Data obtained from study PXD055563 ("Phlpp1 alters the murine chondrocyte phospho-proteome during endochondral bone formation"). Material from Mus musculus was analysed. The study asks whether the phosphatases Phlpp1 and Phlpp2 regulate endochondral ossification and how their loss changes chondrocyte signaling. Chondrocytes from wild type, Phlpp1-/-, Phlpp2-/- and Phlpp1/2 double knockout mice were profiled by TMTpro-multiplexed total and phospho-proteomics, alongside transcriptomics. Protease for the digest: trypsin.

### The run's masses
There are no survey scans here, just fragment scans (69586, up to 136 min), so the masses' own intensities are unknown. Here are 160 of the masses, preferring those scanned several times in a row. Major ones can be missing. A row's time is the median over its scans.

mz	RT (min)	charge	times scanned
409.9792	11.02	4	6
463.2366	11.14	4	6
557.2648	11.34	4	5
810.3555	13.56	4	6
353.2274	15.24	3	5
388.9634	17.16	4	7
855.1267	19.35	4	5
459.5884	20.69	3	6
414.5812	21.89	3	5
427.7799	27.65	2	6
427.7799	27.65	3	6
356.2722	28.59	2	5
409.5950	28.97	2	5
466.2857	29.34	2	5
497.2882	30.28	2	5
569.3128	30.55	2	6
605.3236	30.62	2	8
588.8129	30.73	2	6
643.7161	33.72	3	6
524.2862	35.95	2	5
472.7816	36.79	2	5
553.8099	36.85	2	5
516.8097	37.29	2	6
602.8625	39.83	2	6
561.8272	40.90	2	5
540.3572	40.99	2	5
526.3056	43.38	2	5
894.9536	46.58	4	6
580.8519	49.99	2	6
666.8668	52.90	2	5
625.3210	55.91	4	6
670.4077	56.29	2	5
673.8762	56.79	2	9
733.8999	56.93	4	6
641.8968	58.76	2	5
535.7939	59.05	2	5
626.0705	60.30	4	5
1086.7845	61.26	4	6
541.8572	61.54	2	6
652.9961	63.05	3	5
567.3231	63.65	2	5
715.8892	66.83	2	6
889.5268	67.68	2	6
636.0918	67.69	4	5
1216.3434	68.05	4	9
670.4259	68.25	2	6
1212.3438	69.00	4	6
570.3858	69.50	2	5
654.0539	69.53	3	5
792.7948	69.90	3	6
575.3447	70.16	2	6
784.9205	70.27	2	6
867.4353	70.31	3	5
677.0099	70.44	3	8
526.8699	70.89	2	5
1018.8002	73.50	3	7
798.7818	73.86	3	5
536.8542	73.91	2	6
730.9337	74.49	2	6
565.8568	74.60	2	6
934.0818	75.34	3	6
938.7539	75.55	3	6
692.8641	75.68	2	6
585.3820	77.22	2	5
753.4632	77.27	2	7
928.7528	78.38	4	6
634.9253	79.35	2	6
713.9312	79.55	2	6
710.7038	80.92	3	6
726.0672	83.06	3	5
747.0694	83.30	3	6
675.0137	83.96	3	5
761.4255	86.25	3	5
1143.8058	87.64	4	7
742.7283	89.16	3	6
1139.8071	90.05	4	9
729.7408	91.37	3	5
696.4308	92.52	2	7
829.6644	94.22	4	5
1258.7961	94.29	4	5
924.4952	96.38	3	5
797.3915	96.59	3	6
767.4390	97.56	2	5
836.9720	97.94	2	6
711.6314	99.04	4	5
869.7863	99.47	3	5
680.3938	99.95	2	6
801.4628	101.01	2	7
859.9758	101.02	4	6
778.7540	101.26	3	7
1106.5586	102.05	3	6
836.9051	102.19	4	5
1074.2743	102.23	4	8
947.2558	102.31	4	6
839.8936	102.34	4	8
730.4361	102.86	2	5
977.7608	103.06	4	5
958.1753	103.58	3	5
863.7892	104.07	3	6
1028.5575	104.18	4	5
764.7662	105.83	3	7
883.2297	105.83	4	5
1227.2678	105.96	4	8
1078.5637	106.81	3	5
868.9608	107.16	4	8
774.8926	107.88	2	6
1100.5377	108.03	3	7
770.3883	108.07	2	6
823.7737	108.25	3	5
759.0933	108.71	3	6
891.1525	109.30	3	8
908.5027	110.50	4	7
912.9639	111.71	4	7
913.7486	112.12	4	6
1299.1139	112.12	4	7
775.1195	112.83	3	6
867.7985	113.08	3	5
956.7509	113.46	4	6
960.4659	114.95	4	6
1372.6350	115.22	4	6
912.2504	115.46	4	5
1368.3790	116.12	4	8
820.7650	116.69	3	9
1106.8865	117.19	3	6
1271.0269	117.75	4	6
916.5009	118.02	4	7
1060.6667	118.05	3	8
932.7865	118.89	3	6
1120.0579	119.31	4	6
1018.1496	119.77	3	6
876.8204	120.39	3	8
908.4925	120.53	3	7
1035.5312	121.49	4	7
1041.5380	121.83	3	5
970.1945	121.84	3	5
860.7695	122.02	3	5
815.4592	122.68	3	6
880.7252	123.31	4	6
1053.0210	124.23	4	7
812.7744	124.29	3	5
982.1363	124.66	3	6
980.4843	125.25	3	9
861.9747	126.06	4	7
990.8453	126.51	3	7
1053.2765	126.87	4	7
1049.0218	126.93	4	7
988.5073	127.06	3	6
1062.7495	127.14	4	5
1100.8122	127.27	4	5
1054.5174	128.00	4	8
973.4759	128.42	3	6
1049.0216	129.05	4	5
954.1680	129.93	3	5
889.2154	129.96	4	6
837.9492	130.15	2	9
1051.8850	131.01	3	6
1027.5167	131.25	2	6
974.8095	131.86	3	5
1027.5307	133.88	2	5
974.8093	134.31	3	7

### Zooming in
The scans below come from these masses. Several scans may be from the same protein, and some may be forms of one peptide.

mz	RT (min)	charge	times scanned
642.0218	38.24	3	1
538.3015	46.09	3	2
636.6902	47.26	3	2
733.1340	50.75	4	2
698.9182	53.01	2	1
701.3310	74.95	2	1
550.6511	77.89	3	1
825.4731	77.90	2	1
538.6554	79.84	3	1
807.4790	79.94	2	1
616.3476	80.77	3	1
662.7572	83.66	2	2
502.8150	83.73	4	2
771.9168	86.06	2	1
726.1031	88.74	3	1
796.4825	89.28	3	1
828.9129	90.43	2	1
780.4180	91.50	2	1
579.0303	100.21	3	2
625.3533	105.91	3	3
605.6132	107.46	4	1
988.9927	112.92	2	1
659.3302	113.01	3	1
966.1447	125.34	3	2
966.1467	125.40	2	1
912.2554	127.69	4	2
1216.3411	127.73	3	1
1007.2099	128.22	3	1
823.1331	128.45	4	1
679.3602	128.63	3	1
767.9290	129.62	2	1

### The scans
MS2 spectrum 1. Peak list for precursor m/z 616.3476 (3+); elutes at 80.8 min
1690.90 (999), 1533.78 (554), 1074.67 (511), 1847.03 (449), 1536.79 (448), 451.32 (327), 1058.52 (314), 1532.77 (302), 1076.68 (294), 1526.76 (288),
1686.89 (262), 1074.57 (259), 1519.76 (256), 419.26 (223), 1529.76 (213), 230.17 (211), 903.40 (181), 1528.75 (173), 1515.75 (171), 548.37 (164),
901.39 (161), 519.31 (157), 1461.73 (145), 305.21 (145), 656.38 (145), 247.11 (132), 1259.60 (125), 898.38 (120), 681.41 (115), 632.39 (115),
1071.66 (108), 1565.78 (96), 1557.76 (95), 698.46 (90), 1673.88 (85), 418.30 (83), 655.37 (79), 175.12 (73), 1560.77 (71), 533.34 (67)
Peptide: (+304.21)-NFGIGQDIQPK(+304.21) plus a sodium ion in place of a proton (+21.982 Da), site not determined - 0.40
From: Large ribosomal subunit protein eL8 (Rpl7a, P12970), if the peptide is right
Marked peaks: 1847.03: precursor, 451.32: y1, 1058.52: b7, 419.26: b1, 548.37: y2, 305.21: intact tag

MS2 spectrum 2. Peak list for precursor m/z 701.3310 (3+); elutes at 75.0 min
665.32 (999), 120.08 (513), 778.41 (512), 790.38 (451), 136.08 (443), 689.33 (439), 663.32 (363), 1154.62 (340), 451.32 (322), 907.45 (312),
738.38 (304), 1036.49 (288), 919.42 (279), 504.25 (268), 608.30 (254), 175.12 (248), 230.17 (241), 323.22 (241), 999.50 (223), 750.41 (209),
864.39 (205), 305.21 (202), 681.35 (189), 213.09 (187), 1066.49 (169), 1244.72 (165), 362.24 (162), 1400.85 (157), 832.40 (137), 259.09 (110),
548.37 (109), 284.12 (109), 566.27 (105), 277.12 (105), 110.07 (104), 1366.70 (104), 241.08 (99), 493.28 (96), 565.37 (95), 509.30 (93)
Peptide: (+304.21)-GMDGIEEFETGQGGSQR - 0.99
From: Condensin complex subunit 1 (Ncapd2, Q8K2Z4)
Marked peaks: 665.32: b4, 120.08: immonium F, 778.41: b5, 790.38: y8, 689.33: y7, 907.45: b6, 1036.49: b7, 919.42: y9, 504.25: y5, 608.30: b3, 175.12: y1, 750.41: a5, 305.21: intact tag, 1066.49: y10, 362.24: b1, 259.09: int. EE, 277.12: int. EF, 241.08: int. EE-H2O, 493.28: b2

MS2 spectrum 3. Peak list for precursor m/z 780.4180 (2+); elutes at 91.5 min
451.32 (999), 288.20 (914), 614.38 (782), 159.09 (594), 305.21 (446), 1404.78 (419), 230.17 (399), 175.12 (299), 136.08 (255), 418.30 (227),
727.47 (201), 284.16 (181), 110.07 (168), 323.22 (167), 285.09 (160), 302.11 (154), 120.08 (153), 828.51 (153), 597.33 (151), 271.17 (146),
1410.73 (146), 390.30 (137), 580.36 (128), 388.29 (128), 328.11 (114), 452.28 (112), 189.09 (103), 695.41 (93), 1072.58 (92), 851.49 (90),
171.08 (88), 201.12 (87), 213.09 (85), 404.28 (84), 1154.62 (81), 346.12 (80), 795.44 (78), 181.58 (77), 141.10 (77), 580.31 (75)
Peptide: TSIWDETLYK(+304.21) - 0.99
From: Ras-related GTP-binding protein A (Rraga, Q80X95) (or a close relative)
Marked peaks: 451.32: y1, 614.38: y2, 159.09: immonium W, 305.21: intact tag, 136.08: immonium Y, 727.47: y3, 284.16: b3-H2O, 828.51: y4, 328.11: int. DET-H2O, 189.09: b2, 1072.58: y6, 171.08: b2-H2O, 346.12: int. DET

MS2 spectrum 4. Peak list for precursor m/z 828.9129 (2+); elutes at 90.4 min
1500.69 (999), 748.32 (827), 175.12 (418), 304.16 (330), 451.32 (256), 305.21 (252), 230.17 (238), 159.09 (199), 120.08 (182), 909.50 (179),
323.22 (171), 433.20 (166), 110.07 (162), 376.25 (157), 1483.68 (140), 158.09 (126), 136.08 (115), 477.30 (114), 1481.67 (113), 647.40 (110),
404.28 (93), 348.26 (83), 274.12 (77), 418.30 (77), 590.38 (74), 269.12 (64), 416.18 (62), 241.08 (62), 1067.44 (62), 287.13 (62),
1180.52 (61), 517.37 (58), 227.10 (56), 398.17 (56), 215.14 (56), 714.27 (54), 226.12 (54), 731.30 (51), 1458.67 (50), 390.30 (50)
Peptide: (+304.21)-ATLGFDWEEER - 0.99
From: Condensin complex subunit 1 (Ncapd2, Q8K2Z4)
Marked peaks: 748.32: y5, 175.12: y1, 304.16: y2, 305.21: intact tag, 159.09: immonium W, 120.08: immonium F, 909.50: b6, 433.20: y3, 376.25: b1, 158.09: y1-NH3, 477.30: b2, 647.40: b4, 348.26: a1, 590.38: b3, 416.18: y3-NH3, 1067.44: y8, 287.13: y2-NH3, 1180.52: y9, 215.14: int. TL, 731.30: y5-NH3

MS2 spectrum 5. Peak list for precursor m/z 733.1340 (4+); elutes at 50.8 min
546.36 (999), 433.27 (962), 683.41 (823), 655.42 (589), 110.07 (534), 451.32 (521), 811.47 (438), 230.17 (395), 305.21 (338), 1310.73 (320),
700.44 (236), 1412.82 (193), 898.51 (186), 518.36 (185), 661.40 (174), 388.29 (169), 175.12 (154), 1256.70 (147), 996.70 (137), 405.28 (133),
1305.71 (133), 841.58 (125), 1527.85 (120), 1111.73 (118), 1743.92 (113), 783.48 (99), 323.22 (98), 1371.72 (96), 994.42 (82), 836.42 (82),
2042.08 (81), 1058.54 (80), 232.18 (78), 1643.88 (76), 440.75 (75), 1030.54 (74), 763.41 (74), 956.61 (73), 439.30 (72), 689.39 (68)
Peptide: (+304.21)-QLHQSC(+57.02)QTDDGEDDLK(+304.21)K(+304.21) - 0.99
From: COP9 signalosome complex subunit 2 (Cops2, P61202)
Marked peaks: 546.36: b2, 433.27: b1, 683.41: b3, 655.42: a3, 110.07: immonium H, 451.32: y1, 811.47: b4, 305.21: intact tag, 1412.82: y7, 898.51: b5, 518.36: a2, 996.70: y3, 405.28: a1, 1527.85: y8, 1111.73: y4, 1743.92: y10, 783.48: a4, 1058.54: b6, 440.75: b5-H2O++, 1030.54: a6

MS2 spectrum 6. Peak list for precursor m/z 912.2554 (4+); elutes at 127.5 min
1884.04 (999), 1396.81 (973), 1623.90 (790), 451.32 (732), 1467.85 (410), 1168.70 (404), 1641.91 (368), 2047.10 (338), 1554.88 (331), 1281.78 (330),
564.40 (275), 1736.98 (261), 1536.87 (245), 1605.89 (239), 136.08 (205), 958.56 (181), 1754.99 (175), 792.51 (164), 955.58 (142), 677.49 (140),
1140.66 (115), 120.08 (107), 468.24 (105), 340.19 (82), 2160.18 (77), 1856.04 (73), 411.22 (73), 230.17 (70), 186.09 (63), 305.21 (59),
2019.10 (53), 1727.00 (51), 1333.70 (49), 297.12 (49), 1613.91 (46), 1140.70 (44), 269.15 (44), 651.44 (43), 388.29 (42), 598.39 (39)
Peptide: (+304.21)-RVPEATPLLDASSLEYLFAQGQYDLIK(+304.21) - 0.99
From: Tyrosine-protein kinase JAK1 (Jak1, P52332)
Marked peaks: 1884.04: b15, 1396.81: b10, 1623.90: b13-H2O, 451.32: y1, 1467.85: b11, 1168.70: b8, 1641.91: b13, 2047.10: b16, 1554.88: b12, 1281.78: b9, 564.40: y2, 1736.98: b14-H2O, 1536.87: b12-H2O, 136.08: immonium Y, 958.56: b6, 1754.99: b14, 792.51: y4, 955.58: y5, 677.49: y3, 1140.66: y7, 120.08: immonium F, 2160.18: b17, 1856.04: a15, 186.09: int. QG, 305.21: intact tag, 2019.10: a16, 1727.00: a14, 1613.91: a13, 1140.70: a8

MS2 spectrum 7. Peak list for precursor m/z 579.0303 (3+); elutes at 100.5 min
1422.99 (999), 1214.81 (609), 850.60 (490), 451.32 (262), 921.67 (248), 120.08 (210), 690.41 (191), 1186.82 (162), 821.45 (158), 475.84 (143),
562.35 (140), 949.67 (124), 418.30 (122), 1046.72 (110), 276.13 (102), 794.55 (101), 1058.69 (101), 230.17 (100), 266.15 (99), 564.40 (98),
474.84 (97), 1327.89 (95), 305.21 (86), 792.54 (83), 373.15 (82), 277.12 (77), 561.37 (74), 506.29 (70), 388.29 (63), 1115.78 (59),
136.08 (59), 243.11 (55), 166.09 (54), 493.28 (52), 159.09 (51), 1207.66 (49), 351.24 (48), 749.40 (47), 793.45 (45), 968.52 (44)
Peptide: (+304.21)-LK(+304.21)VPPAINQF - 0.99
From: Large ribosomal subunit protein eL8 (Rpl7a, P12970)
Marked peaks: 1214.81: b6, 850.60: b2, 921.67: a3, 120.08: immonium F, 1186.82: a6, 949.67: b3, 418.30: b1, 1046.72: b4, 276.13: y2-H2O, 266.15: int. PPA, 1327.89: b7, 305.21: intact tag, 277.12: y2-NH3, 166.09: y1, 493.28: int. PPAIN

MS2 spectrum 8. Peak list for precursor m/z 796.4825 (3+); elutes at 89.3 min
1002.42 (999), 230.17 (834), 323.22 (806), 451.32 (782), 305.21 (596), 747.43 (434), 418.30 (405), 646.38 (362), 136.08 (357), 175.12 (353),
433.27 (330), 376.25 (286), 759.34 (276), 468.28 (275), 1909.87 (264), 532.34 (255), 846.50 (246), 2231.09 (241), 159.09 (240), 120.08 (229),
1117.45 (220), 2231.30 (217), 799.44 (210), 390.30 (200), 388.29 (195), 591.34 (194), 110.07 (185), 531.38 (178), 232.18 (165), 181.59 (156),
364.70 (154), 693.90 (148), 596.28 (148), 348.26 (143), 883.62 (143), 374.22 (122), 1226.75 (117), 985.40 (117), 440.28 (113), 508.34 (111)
Peptide: (+304.21)-AGVNTVTTLVEN(+0.98)K(+304.21)K(+304.21) - 0.95
From: Large ribosomal subunit protein eL8 (Rpl7a, P12970)
Marked peaks: 451.32: y1, 305.21: intact tag, 747.43: b5, 646.38: b4, 433.27: b2, 376.25: b1, 532.34: b3, 846.50: b6, 348.26: a1, 883.62: y2, 1226.75: y5

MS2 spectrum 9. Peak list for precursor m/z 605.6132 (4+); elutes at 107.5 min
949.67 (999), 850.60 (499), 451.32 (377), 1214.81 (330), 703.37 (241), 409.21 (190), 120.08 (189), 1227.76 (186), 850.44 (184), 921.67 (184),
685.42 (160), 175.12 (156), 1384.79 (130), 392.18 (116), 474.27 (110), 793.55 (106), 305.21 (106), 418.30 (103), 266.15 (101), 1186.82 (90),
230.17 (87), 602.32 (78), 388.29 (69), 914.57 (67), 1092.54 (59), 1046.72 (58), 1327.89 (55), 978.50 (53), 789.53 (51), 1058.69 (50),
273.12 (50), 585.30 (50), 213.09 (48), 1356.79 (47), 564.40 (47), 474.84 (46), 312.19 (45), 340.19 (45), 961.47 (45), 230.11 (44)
Relative to scan 7, this peptide measures about 684.35 Da heavier. Shared peaks include that scan's b1, b2, b3, b4, b6 and b7. Moved by the same mass: that scan's y1 to 850.44 (y7 here).
Peptide: (+304.21)-LK(+304.21)VPPAINQFTQALDR - 0.99
From: Large ribosomal subunit protein eL8 (Rpl7a, P12970)
Marked peaks: 949.67: b3, 850.60: b2, 1214.81: b6, 703.37: y6, 120.08: immonium F, 850.44: y7, 921.67: a3, 175.12: y1, 474.27: y4, 305.21: intact tag, 418.30: b1, 266.15: int. PPA, 1186.82: a6, 602.32: y5, 1092.54: y9, 1046.72: b4, 1327.89: b7, 978.50: y8, 273.12: y2-NH3, 585.30: y5-NH3, 961.47: y8-NH3, 230.11: int. TQ

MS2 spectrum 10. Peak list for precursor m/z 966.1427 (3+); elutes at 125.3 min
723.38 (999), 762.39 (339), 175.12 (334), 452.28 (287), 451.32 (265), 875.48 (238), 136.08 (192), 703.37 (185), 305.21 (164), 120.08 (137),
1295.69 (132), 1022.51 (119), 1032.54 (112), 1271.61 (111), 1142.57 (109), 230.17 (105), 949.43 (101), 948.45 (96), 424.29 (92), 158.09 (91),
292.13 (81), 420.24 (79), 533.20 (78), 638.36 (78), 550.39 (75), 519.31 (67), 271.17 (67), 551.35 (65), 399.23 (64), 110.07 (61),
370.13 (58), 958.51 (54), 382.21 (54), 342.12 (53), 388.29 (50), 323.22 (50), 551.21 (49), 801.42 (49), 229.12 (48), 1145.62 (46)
Peptide: (+304.21)-DVENIM(+15.99)VEEFVEGGPLDLFMHR - 0.90
From: Tyrosine-protein kinase JAK1 (Jak1, P52332)
Marked peaks: 762.39: b4, 175.12: y1, 875.48: b5, 703.37: y5, 305.21: intact tag, 120.08: immonium F, 1022.51: b6, 1271.61: y11, 1142.57: y10, 158.09: y1-NH3, 420.24: b1, 519.31: b2, 110.07: immonium H, 958.51: b6-CH4SO

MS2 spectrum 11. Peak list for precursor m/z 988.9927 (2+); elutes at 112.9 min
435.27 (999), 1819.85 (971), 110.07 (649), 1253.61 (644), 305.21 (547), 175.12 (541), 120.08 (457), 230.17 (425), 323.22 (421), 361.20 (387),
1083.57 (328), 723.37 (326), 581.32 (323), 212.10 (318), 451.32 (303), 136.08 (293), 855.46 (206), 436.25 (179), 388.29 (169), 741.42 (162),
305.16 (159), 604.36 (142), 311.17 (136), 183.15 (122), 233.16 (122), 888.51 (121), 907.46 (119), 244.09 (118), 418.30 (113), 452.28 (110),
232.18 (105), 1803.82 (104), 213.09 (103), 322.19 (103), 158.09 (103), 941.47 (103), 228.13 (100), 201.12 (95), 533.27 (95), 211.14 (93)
Peptide: (+304.21)-MATDFAENELDLFR with an M+1 precursor - 0.90
From: Non-structural maintenance of chromosomes element 1 homolog (Nsmce1, Q9D720)
Marked peaks: 435.27: y3, 1253.61: y10, 305.21: intact tag, 175.12: y1, 120.08: immonium F, 723.37: b4, 436.25: b1, 305.16: y2-NH3, 322.19: y2, 158.09: y1-NH3, 941.47: b6, 533.27: y4-NH3

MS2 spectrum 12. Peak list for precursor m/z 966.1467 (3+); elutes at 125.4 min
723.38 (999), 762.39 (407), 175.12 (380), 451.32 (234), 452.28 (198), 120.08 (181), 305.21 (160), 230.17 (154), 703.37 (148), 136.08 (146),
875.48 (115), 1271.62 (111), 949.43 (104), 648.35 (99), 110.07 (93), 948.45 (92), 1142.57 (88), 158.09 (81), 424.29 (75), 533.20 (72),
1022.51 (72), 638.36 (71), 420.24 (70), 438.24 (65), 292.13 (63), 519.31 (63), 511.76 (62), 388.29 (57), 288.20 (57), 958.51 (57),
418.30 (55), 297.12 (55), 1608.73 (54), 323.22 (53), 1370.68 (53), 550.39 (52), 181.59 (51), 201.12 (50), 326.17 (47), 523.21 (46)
Same precursor as scan 10 and at about the same time. Shared peaks include that scan's b2, b4, b5, b6, y1, y5, y10 and y11.
Peptide: (+304.21)-DVENIM(+15.99)VEEFVEGGPLDLFMHR - 0.99
From: Tyrosine-protein kinase JAK1 (Jak1, P52332)
Marked peaks: 762.39: b4, 175.12: y1, 120.08: immonium F, 305.21: intact tag, 703.37: y5, 875.48: b5, 1271.62: y11, 648.35: b3, 110.07: immonium H, 1142.57: y10, 158.09: y1-NH3, 1022.51: b6, 420.24: b1, 519.31: b2, 958.51: b6-CH4SO, 1370.68: y12, 326.17: int. PLD

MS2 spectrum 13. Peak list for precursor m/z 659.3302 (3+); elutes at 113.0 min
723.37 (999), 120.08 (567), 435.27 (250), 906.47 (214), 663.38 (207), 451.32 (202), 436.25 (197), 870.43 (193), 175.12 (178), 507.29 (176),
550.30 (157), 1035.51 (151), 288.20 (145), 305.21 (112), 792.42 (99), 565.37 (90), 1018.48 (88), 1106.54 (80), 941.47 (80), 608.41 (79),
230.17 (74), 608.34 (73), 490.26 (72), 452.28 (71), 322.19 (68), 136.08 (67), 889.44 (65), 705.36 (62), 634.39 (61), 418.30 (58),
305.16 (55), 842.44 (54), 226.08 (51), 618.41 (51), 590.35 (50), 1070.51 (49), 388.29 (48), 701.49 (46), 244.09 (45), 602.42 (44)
Peptide: (+304.21)-MATDFAENELDLFR - 0.99
From: Non-structural maintenance of chromosomes element 1 homolog (Nsmce1, Q9D720)
Marked peaks: 723.37: b4, 120.08: immonium F, 435.27: y3, 906.47: y7, 663.38: y5, 436.25: b1, 870.43: b5, 175.12: y1, 507.29: b2, 550.30: y4, 1035.51: y8, 305.21: intact tag, 792.42: y6, 1018.48: y8-NH3, 1106.54: y9, 941.47: b6, 608.34: b3, 322.19: y2, 889.44: y7-NH3, 705.36: b4-H2O, 305.16: y2-NH3, 842.44: a5, 226.08: int. EN-H2O, 1070.51: b7, 244.09: int. EN

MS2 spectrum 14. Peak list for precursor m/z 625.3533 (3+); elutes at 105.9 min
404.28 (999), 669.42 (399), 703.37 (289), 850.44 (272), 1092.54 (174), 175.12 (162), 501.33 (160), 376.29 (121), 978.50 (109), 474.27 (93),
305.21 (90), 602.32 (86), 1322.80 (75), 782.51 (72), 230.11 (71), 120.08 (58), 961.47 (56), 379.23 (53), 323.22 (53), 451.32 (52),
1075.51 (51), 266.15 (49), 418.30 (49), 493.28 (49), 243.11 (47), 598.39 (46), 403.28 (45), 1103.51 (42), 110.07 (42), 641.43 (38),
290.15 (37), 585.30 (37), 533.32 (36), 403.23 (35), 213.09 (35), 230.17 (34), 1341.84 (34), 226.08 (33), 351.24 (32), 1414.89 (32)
Relative to scan 9, the neutral mass is about 545.39 Da lighter. Shared peaks include scan 9's y1, y4, y5, y6, y7, y8 and y9. Moved by the same mass: scan 9's b3 to 404.28 (b1 here), b4 to 501.33 (b2 here), b6 to 669.42 (b4 here), b7 to 782.51 (b5 here).
Peptide: (+304.21)-VPPAINQFTQALDR - 0.99
From: Large ribosomal subunit protein eL8 (Rpl7a, P12970)
Marked peaks: 404.28: b1, 669.42: b4, 703.37: y6, 850.44: y7, 1092.54: y9, 175.12: y1, 501.33: b2, 376.29: a1, 978.50: y8, 474.27: y4, 305.21: intact tag, 602.32: y5, 782.51: b5, 230.11: int. TQ, 120.08: immonium F, 961.47: y8-NH3, 379.23: int. PPAI, 1075.51: y9-NH3, 266.15: int. PPA, 493.28: int. PPAIN, 243.11: int. NQ, 598.39: b3, 641.43: a4, 290.15: y2, 585.30: y5-NH3, 403.23: y3

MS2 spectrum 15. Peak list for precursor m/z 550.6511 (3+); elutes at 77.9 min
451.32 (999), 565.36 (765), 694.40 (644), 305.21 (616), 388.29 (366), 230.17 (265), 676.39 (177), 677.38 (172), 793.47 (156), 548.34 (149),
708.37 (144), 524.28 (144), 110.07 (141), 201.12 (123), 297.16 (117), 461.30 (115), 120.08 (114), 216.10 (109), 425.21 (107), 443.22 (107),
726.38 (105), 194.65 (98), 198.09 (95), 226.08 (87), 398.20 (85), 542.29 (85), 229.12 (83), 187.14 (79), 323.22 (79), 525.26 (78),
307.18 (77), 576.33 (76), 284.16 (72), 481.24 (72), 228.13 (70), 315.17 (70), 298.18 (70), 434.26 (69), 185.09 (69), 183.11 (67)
Peptide: AGVNTVTTLVENK(+304.21) - 0.99
From: Large ribosomal subunit protein eL8 (Rpl7a, P12970)
Marked peaks: 451.32: y1, 565.36: y2, 694.40: y3, 305.21: intact tag, 676.39: y3-H2O, 677.38: y3-NH3, 793.47: y4, 548.34: y2-NH3, 524.28: b6-H2O, 201.12: int. TV, 297.16: int. VNT-H2O, 216.10: int. NT, 425.21: b5-H2O, 443.22: b5, 726.38: b8-H2O, 198.09: int. NT-H2O, 542.29: b6, 229.12: int. VE, 525.26: b6-NH3, 228.13: b3, 315.17: int. VNT, 183.11: int. TV-H2O

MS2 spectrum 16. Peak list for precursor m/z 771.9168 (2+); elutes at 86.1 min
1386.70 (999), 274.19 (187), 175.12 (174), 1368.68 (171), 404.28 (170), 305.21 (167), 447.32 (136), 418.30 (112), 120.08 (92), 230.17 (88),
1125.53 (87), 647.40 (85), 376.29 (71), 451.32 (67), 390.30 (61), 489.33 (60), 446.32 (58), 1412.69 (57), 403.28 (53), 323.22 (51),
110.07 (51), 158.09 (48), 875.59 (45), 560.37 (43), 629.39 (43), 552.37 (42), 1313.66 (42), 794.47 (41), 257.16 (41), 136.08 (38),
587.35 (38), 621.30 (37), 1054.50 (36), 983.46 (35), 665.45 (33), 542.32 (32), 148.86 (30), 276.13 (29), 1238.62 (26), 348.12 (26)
Peptide: (+304.21)-LAASFQSMEVR - 0.99
From: Ras-related GTP-binding protein A (Rraga, Q80X95) (or a close relative)
Marked peaks: 274.19: y2, 175.12: y1, 305.21: intact tag, 418.30: b1, 120.08: immonium F, 1125.53: y10, 647.40: b4, 390.30: a1, 489.33: b2, 158.09: y1-NH3, 560.37: b3, 629.39: b4-H2O, 794.47: b5, 257.16: y2-NH3, 621.30: y5, 1054.50: y9, 983.46: y8, 348.12: int. SME

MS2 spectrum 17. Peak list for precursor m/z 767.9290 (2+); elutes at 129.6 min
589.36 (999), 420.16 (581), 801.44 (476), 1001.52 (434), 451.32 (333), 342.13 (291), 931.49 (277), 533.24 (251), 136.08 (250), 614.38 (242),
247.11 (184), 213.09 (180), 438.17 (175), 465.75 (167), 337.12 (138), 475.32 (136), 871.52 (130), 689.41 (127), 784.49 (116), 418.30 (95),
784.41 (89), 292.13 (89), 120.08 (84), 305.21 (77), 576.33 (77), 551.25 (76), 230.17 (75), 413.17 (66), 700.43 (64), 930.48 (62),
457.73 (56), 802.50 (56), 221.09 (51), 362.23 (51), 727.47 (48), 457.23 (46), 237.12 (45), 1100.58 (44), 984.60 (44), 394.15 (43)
Peptide: (+42.01)-MYTLLSGLYK(+304.21) - 0.99
From: ADP-ribosylation factor-related protein 1 (Arfrp1, Q8BXL7)
Marked peaks: 420.16: b3-H2O, 451.32: y1, 533.24: b4-H2O, 136.08: immonium Y, 614.38: y2, 438.17: b3, 337.12: b2, 871.52: y5, 784.49: y4, 305.21: intact tag, 551.25: b4, 727.47: y3, 984.60: y6

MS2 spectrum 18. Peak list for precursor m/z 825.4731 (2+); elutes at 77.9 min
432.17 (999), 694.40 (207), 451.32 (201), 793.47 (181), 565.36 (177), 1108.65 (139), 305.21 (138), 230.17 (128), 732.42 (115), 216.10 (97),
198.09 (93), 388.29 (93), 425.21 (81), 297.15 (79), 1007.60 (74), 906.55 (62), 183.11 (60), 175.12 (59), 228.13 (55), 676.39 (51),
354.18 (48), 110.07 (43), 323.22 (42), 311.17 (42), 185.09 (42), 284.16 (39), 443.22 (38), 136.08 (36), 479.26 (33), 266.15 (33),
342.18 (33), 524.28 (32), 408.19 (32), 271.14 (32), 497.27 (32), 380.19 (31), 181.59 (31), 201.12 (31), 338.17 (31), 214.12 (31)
The same neutral mass as scan 15, at another charge and at about the same time. Shared peaks include scan 15's b3, b5, y1, y2, y3 and y4.
Peptide: AGVNTVTTLVENK(+304.21) - 0.99
From: Large ribosomal subunit protein eL8 (Rpl7a, P12970)
Marked peaks: 694.40: y3, 451.32: y1, 793.47: y4, 565.36: y2, 1108.65: y7, 305.21: intact tag, 425.21: b5-H2O, 1007.60: y6, 906.55: y5, 228.13: b3, 676.39: y3-H2O, 443.22: b5, 342.18: b4, 524.28: b6-H2O, 271.14: int. GVN

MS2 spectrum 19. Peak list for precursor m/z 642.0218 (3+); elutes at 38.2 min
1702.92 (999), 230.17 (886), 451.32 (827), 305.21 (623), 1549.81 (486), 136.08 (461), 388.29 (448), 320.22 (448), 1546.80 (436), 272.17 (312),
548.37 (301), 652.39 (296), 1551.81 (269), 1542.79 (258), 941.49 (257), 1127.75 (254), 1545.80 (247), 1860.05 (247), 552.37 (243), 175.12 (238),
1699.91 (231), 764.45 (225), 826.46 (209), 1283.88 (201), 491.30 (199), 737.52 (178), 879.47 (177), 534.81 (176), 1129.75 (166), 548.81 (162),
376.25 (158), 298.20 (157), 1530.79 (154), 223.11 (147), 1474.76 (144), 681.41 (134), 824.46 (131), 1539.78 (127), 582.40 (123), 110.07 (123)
Peptide: (+304.21)-K(+304.21)EDDM(+15.99)ETK(+304.21) - 0.90
From: Protein phosphatase methylesterase 1 (Ppme1, Q8BVQ5)
Marked peaks: 451.32: y1, 305.21: intact tag, 552.37: y2, 764.45: y4-CH4SO, 491.30: b3++, 737.52: b1, 879.47: y5-CH4SO, 548.81: b4++, 681.41: y3

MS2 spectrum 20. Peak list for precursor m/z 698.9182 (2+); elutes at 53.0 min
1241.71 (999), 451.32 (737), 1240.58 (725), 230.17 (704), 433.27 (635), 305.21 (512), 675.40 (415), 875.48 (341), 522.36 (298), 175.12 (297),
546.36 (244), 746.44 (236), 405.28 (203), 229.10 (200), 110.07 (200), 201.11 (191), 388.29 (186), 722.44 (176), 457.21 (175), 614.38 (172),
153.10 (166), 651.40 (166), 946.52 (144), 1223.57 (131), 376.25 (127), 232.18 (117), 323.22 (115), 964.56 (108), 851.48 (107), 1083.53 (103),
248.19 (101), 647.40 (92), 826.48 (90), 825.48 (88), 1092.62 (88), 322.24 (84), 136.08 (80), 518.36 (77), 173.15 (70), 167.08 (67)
Peptide: (+304.21)-QLEAEAK(+304.21) - 0.99
From: Pre-B-cell leukemia transcription factor-interacting protein 1 (Pbxip1, Q3TVI8)
Marked peaks: 451.32: y1, 433.27: b1, 305.21: intact tag, 675.40: b3, 875.48: b5, 522.36: y2, 546.36: b2, 746.44: b4, 405.28: a1, 722.44: y4, 651.40: y3, 946.52: b6, 964.56: y6, 851.48: y5, 647.40: a3, 518.36: a2

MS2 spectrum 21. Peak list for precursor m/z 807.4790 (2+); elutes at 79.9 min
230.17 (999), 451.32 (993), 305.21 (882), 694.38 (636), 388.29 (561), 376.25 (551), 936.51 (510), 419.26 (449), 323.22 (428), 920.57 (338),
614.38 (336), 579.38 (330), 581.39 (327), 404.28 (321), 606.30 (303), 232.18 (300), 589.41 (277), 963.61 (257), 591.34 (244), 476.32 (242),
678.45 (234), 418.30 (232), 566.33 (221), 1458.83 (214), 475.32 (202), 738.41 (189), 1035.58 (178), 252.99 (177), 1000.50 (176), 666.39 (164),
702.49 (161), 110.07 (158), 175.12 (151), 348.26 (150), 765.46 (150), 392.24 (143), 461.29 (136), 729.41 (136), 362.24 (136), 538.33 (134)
Peptide: (+304.21)-NFQIEVQK(+304.21) - 0.99
From: Tyrosine-protein kinase JAK1 (Jak1, P52332)
Marked peaks: 451.32: y1, 305.21: intact tag, 694.38: b3, 936.51: b5, 419.26: b1, 920.57: y5, 579.38: y2, 678.45: y3, 566.33: b2, 1035.58: b6, 666.39: a3, 538.33: a2

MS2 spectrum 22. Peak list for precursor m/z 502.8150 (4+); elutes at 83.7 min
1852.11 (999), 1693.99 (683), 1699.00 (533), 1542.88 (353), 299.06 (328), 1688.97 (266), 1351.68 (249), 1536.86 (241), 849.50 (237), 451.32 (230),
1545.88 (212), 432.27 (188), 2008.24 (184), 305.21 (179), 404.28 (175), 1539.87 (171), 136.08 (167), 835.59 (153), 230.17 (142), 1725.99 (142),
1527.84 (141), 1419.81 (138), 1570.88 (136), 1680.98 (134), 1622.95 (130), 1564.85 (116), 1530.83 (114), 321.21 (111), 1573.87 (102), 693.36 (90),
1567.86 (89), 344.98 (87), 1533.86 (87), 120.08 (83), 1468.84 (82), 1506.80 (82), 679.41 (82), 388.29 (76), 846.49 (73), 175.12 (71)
Peptide: not identified

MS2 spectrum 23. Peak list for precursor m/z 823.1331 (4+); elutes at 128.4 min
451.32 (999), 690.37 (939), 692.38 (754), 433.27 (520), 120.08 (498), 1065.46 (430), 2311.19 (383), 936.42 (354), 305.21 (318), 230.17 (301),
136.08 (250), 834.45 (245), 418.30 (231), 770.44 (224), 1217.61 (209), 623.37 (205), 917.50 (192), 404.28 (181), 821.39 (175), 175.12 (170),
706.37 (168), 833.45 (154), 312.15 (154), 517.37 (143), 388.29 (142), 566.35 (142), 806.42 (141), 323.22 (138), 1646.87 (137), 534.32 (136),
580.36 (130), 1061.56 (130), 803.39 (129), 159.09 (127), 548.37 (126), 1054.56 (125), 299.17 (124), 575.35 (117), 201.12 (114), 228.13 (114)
Peptide: (+304.21)-QTGDDDEVDDFEDFVFGHFFGDK(+304.21) - 0.99
From: Pre-B-cell leukemia transcription factor-interacting protein 1 (Pbxip1, Q3TVI8)
Marked peaks: 451.32: y1, 433.27: b1, 120.08: immonium F, 1065.46: b7, 936.42: b6, 305.21: intact tag, 770.44: y4, 623.37: y3, 917.50: y5, 821.39: b5, 706.37: b4, 566.35: y2, 534.32: b2, 803.39: b5-H2O, 1054.56: y6

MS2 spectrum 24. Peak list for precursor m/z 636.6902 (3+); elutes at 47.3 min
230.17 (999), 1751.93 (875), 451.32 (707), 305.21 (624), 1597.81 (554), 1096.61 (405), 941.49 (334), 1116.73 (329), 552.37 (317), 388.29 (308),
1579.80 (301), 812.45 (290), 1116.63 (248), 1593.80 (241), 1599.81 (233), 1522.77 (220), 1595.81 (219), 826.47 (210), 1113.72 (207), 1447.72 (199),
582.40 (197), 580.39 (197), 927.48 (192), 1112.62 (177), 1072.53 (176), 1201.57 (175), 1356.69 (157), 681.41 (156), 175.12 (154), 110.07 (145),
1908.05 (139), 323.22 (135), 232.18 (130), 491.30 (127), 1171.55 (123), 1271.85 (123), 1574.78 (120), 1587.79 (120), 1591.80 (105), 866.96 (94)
Against scan 19, the neutral mass is about 15.99 Da lighter. Recurring here: scan 19's b3++, y1, y2 and y3.
Peptide: (+304.21)-K(+304.21)EDDMETK(+304.21) - 0.99
From: Protein phosphatase methylesterase 1 (Ppme1, Q8BVQ5)
Marked peaks: 451.32: y1, 305.21: intact tag, 1096.61: b4, 552.37: y2, 812.45: y4, 927.48: y5, 1356.69: b6, 681.41: y3, 1908.05: precursor, 491.30: b3++, 1171.55: y7

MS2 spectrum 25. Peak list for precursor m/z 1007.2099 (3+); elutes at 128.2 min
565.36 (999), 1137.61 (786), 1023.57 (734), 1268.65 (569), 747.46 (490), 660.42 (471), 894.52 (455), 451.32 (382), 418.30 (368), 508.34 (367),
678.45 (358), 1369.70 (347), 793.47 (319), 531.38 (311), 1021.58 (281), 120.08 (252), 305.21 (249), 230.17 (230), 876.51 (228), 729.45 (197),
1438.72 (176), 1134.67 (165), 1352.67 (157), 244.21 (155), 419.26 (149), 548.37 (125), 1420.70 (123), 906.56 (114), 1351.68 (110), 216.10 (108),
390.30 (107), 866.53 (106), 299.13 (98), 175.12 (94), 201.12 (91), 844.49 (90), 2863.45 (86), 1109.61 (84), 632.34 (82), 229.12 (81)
Peptide: (+304.21)-LLESFENMTSQTSLIDLDIGGK(+304.21) - 0.99
From: Condensin complex subunit 1 (Ncapd2, Q8K2Z4)
Marked peaks: 565.36: y3, 1137.61: b7, 1023.57: b6, 1268.65: b8, 747.46: b4, 660.42: b3, 894.52: b5, 451.32: y1, 418.30: b1, 508.34: y2, 678.45: y4, 1369.70: b9, 793.47: y5, 531.38: b2, 1021.58: y7, 120.08: immonium F, 305.21: intact tag, 876.51: b5-H2O, 729.45: b4-H2O, 1438.72: b10-H2O, 1134.67: y8, 1352.67: b9-NH3, 906.56: y6, 1351.68: b9-H2O, 216.10: int. SQ, 390.30: a1, 866.53: a5, 201.12: int. SL, 1109.61: a7, 229.12: int. ID

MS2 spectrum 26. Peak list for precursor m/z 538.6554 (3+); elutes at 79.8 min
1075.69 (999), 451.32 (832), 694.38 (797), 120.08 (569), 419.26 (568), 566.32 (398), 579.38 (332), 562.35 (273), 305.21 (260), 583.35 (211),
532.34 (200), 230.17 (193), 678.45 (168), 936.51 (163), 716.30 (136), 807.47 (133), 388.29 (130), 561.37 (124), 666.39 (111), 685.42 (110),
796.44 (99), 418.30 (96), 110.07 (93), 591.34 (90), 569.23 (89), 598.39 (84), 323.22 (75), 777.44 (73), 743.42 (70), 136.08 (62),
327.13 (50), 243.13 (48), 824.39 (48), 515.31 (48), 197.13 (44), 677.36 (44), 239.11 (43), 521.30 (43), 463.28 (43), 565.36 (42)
Same neutral mass as scan 21, in a different charge state and at about the same time. The peaks in common include scan 21's b1, b2, b3, b5, y1, y2 and y3.
Peptide: (+304.21)-NFQIEVQK(+304.21) - 0.99
From: Tyrosine-protein kinase JAK1 (Jak1, P52332)
Marked peaks: 451.32: y1, 694.38: b3, 120.08: immonium F, 419.26: b1, 566.32: b2, 579.38: y2, 562.35: y2-NH3, 305.21: intact tag, 678.45: y3, 936.51: b5, 807.47: b4, 561.37: y2-H2O, 666.39: a3, 243.13: int. IE, 677.36: b3-NH3

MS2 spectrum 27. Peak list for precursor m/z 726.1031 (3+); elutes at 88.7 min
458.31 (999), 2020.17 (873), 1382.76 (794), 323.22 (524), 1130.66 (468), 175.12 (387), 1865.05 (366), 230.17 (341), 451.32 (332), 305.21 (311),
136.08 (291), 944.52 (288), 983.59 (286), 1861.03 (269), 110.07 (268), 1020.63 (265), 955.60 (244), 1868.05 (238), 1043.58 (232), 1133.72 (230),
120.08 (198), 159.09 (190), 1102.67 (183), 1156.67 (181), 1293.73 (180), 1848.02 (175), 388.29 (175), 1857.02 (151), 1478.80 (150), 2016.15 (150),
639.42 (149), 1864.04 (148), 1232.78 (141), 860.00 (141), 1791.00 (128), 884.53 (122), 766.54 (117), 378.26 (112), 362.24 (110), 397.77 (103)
Peptide: (+304.21)-GK(+304.21)PEIVGSNLDALVR - 0.99
From: Condensin complex subunit 1 (Ncapd2, Q8K2Z4)
Marked peaks: 458.31: y4, 1382.76: y13, 175.12: y1, 305.21: intact tag, 944.52: y9, 1020.63: b4, 1043.58: y10, 1133.72: b5, 1156.67: y11, 1232.78: b6, 860.00: b11++, 766.54: a2, 362.24: b1, 397.77: b2++

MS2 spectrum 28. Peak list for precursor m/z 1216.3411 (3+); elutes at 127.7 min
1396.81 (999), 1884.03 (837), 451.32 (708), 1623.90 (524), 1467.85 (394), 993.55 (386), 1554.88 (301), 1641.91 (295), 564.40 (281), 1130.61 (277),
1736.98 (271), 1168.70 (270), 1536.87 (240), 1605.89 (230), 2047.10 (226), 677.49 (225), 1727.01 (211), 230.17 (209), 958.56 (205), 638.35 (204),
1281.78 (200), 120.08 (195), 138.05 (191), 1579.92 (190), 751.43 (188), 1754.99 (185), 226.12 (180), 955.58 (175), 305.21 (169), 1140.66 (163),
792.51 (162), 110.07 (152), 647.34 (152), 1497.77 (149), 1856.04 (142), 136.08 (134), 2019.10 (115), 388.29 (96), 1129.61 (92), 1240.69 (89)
Peptide: (+304.21)-RVPEATPLLDASSLEYLFAQGQYDLIK(+304.21) with an M+1 precursor - 0.99
From: Tyrosine-protein kinase JAK1 (Jak1, P52332)
Marked peaks: 1396.81: b10, 1884.03: b15, 451.32: y1, 1623.90: b13-H2O, 1467.85: b11, 1554.88: b12, 1641.91: b13, 564.40: y2, 1736.98: b14-H2O, 1168.70: b8, 1536.87: b12-H2O, 2047.10: b16, 677.49: y3, 1727.01: a14, 958.56: b6, 1281.78: b9, 120.08: immonium F, 1754.99: b14, 955.58: y5, 305.21: intact tag, 1140.66: y7, 792.51: y4, 1856.04: a15, 136.08: immonium Y, 2019.10: a16

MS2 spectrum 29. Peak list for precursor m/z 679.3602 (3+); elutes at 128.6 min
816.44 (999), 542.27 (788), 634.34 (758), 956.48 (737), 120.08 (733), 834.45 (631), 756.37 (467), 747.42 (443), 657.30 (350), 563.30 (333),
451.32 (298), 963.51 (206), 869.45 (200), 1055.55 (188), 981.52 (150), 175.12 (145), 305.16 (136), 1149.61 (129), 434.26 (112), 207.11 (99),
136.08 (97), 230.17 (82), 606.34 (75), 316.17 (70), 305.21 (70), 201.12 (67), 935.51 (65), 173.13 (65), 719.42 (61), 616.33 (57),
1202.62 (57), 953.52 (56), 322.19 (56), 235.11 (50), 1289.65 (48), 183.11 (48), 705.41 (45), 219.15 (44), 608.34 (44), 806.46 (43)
Peptide: (+304.21)-EEALSFVSLVDGYFR - 0.99
From: Tyrosine-protein kinase JAK1 (Jak1, P52332)
Marked peaks: 816.44: b5-H2O, 542.27: y4, 634.34: b3, 956.48: y8, 120.08: immonium F, 834.45: b5, 756.37: y6, 747.42: b4, 657.30: y5, 563.30: b2, 963.51: b6-H2O, 869.45: y7, 1055.55: y9, 981.52: b6, 175.12: y1, 305.16: y2-NH3, 1149.61: b8-H2O, 434.26: b1, 207.11: int. SF-CO, 136.08: immonium Y, 606.34: a3, 305.21: intact tag, 201.12: int. LS, 173.13: int. LS-CO, 719.42: a4, 616.33: b3-H2O, 1202.62: y10, 953.52: a6, 322.19: y2, 235.11: int. SF, 1289.65: y11, 183.11: int. LS-H2O, 806.46: a5

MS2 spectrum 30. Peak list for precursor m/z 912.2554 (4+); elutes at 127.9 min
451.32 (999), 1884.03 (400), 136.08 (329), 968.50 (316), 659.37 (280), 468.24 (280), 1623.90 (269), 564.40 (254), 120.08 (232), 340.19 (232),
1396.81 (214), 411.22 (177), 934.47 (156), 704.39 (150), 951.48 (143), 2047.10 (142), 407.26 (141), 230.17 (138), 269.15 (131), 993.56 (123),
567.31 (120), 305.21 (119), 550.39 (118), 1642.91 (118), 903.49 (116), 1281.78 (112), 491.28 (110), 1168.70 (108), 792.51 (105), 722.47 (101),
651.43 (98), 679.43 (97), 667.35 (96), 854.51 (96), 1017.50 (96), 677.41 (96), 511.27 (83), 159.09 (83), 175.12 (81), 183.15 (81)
Same precursor as scan 6 and at about the same time. Shared peaks include that scan's b8, b9, b10, b15, b16, y1, y2 and y4.
Peptide: (+304.21)-RVPEATPLLDASSLEYLFAQGQYDLIK(+304.21) - 0.90
From: Tyrosine-protein kinase JAK1 (Jak1, P52332)
Marked peaks: 451.32: y1, 1884.03: b15, 136.08: immonium Y, 1623.90: b13-H2O, 564.40: y2, 120.08: immonium F, 1396.81: b10, 2047.10: b16, 305.21: intact tag, 1281.78: b9, 1168.70: b8, 792.51: y4

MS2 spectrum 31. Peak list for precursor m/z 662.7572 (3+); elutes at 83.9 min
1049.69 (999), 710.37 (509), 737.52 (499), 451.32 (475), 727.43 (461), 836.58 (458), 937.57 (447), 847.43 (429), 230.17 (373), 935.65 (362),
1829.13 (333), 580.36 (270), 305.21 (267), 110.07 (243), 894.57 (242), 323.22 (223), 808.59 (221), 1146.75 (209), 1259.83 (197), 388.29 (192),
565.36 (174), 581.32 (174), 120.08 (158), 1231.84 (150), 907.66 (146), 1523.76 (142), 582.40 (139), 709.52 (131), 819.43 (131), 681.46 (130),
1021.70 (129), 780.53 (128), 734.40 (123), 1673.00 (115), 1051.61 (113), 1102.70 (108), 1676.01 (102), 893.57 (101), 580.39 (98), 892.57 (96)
Peptide: (+304.21)-K(+304.21)VVNPLFEK(+304.21) - 0.99
From: Large ribosomal subunit protein eL8 (Rpl7a, P12970)
Marked peaks: 1049.69: b4, 737.52: b1, 451.32: y1, 727.43: y3, 836.58: b2, 937.57: y5, 935.65: b3, 580.36: y2, 305.21: intact tag, 808.59: a2, 1146.75: b5, 1259.83: b6, 565.36: b5-NH3++, 120.08: immonium F, 1231.84: a6, 907.66: a3, 709.52: a1, 1021.70: a4, 1051.61: y6

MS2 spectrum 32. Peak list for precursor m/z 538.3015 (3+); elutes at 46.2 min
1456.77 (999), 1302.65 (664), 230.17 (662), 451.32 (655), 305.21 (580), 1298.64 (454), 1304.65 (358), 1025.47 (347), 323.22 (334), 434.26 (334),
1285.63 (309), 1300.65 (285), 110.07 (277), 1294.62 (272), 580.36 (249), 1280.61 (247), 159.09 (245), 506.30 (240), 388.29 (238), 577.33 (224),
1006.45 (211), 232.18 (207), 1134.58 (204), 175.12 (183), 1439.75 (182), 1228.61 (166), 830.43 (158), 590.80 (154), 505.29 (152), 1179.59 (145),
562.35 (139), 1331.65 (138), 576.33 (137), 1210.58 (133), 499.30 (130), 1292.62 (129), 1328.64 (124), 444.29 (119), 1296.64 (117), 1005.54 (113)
Peptide: (+304.21)-RQEEWEK(+304.21) - 0.90
From: PSME3-interacting protein (Psme3ip1, Q91WE2)
Marked peaks: 451.32: y1, 305.21: intact tag, 580.36: y2, 159.09: immonium W, 1134.58: y6-H2O, 830.43: b4-NH3, 562.35: y2-H2O

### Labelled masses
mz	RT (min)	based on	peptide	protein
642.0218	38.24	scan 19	(+304.21)-K(+304.21)EDDM(+15.99)ETK(+304.21)	Ppme1
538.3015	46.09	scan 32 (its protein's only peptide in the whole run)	(+304.21)-RQEEWEK(+304.21)	Psme3ip1 (rests on one peptide)
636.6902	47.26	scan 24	(+304.21)-K(+304.21)EDDMETK(+304.21)	Ppme1
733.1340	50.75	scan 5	(+304.21)-QLHQSC(+57.02)QTDDGEDDLK(+304.21)K(+304.21)	Cops2
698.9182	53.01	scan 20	(+304.21)-QLEAEAK(+304.21)	Pbxip1
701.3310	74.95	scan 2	(+304.21)-GMDGIEEFETGQGGSQR	Ncapd2
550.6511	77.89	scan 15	AGVNTVTTLVENK(+304.21)	Rpl7a
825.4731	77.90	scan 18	AGVNTVTTLVENK(+304.21)	Rpl7a
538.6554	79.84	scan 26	(+304.21)-NFQIEVQK(+304.21)	Jak1
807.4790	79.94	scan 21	(+304.21)-NFQIEVQK(+304.21)	Jak1
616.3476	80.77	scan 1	(+304.21)-NFGIGQDIQPK(+304.21) with a sodium ion in place of a proton (+21.982 Da) (unlocalised) (only a guess)	Rpl7a, if the peptide is right
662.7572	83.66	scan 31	(+304.21)-K(+304.21)VVNPLFEK(+304.21)	Rpl7a
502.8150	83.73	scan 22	no label	-
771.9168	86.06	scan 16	(+304.21)-LAASFQSMEVR	Rraga (or a close relative)
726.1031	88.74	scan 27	(+304.21)-GK(+304.21)PEIVGSNLDALVR	Ncapd2
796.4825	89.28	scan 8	(+304.21)-AGVNTVTTLVEN(+0.98)K(+304.21)K(+304.21)	Rpl7a
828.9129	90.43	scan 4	(+304.21)-ATLGFDWEEER	Ncapd2
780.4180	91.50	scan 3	TSIWDETLYK(+304.21)	Rraga (or a close relative)
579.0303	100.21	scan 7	(+304.21)-LK(+304.21)VPPAINQF	Rpl7a
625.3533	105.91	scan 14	(+304.21)-VPPAINQFTQALDR	Rpl7a
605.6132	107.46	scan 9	(+304.21)-LK(+304.21)VPPAINQFTQALDR	Rpl7a
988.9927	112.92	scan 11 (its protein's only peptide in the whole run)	(+304.21)-MATDFAENELDLFR with an M+1 precursor	Nsmce1 (rests on one peptide)
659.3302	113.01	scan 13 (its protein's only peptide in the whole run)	(+304.21)-MATDFAENELDLFR	Nsmce1 (rests on one peptide)
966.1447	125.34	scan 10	(+304.21)-DVENIM(+15.99)VEEFVEGGPLDLFMHR	Jak1
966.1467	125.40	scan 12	(+304.21)-DVENIM(+15.99)VEEFVEGGPLDLFMHR	Jak1
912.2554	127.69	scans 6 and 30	(+304.21)-RVPEATPLLDASSLEYLFAQGQYDLIK(+304.21)	Jak1
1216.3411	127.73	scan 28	(+304.21)-RVPEATPLLDASSLEYLFAQGQYDLIK(+304.21) with an M+1 precursor	Jak1
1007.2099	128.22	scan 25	(+304.21)-LLESFENMTSQTSLIDLDIGGK(+304.21)	Ncapd2
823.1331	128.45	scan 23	(+304.21)-QTGDDDEVDDFEDFVFGHFFGDK(+304.21)	Pbxip1
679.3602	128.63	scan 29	(+304.21)-EEALSFVSLVDGYFR	Jak1
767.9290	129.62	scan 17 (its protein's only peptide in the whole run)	(+42.01)-MYTLLSGLYK(+304.21)	Arfrp1 (rests on one peptide)

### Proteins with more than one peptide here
- Scans 2, 4, 25 and 27: 4 peptides of Condensin complex subunit 1 (Ncapd2, Q8K2Z4). These scans cover residues 127-148, 156-166, 774-788 and 1286-1302 of its 1392 residues.
- Scans 3 and 16: 2 peptides of Ras-related GTP-binding protein A (Rraga, Q80X95). These scans cover residues 162-171 and 245-255 of its 313 residues. Each could also come from a close relative.
- Scans 6, 10, 12, 21, 26, 28, 29 and 30: 4 peptides of Tyrosine-protein kinase JAK1 (Jak1, P52332). These scans cover residues 142-168, 400-414, 496-503 and 659-680 of its 1153 residues.
- Scans 7, 8, 9, 14, 15, 18 and 31: 6 peptides of Large ribosomal subunit protein eL8 (Rpl7a, P12970). These scans cover residues 26-34, 74-89 and 138-151 of its 266 residues. Scan 1 may belong here too.
- Scans 20 and 23: 2 peptides of Pre-B-cell leukemia transcription factor-interacting protein 1 (Pbxip1, Q3TVI8). These scans cover residues 386-392 and 670-692 of its 727 residues.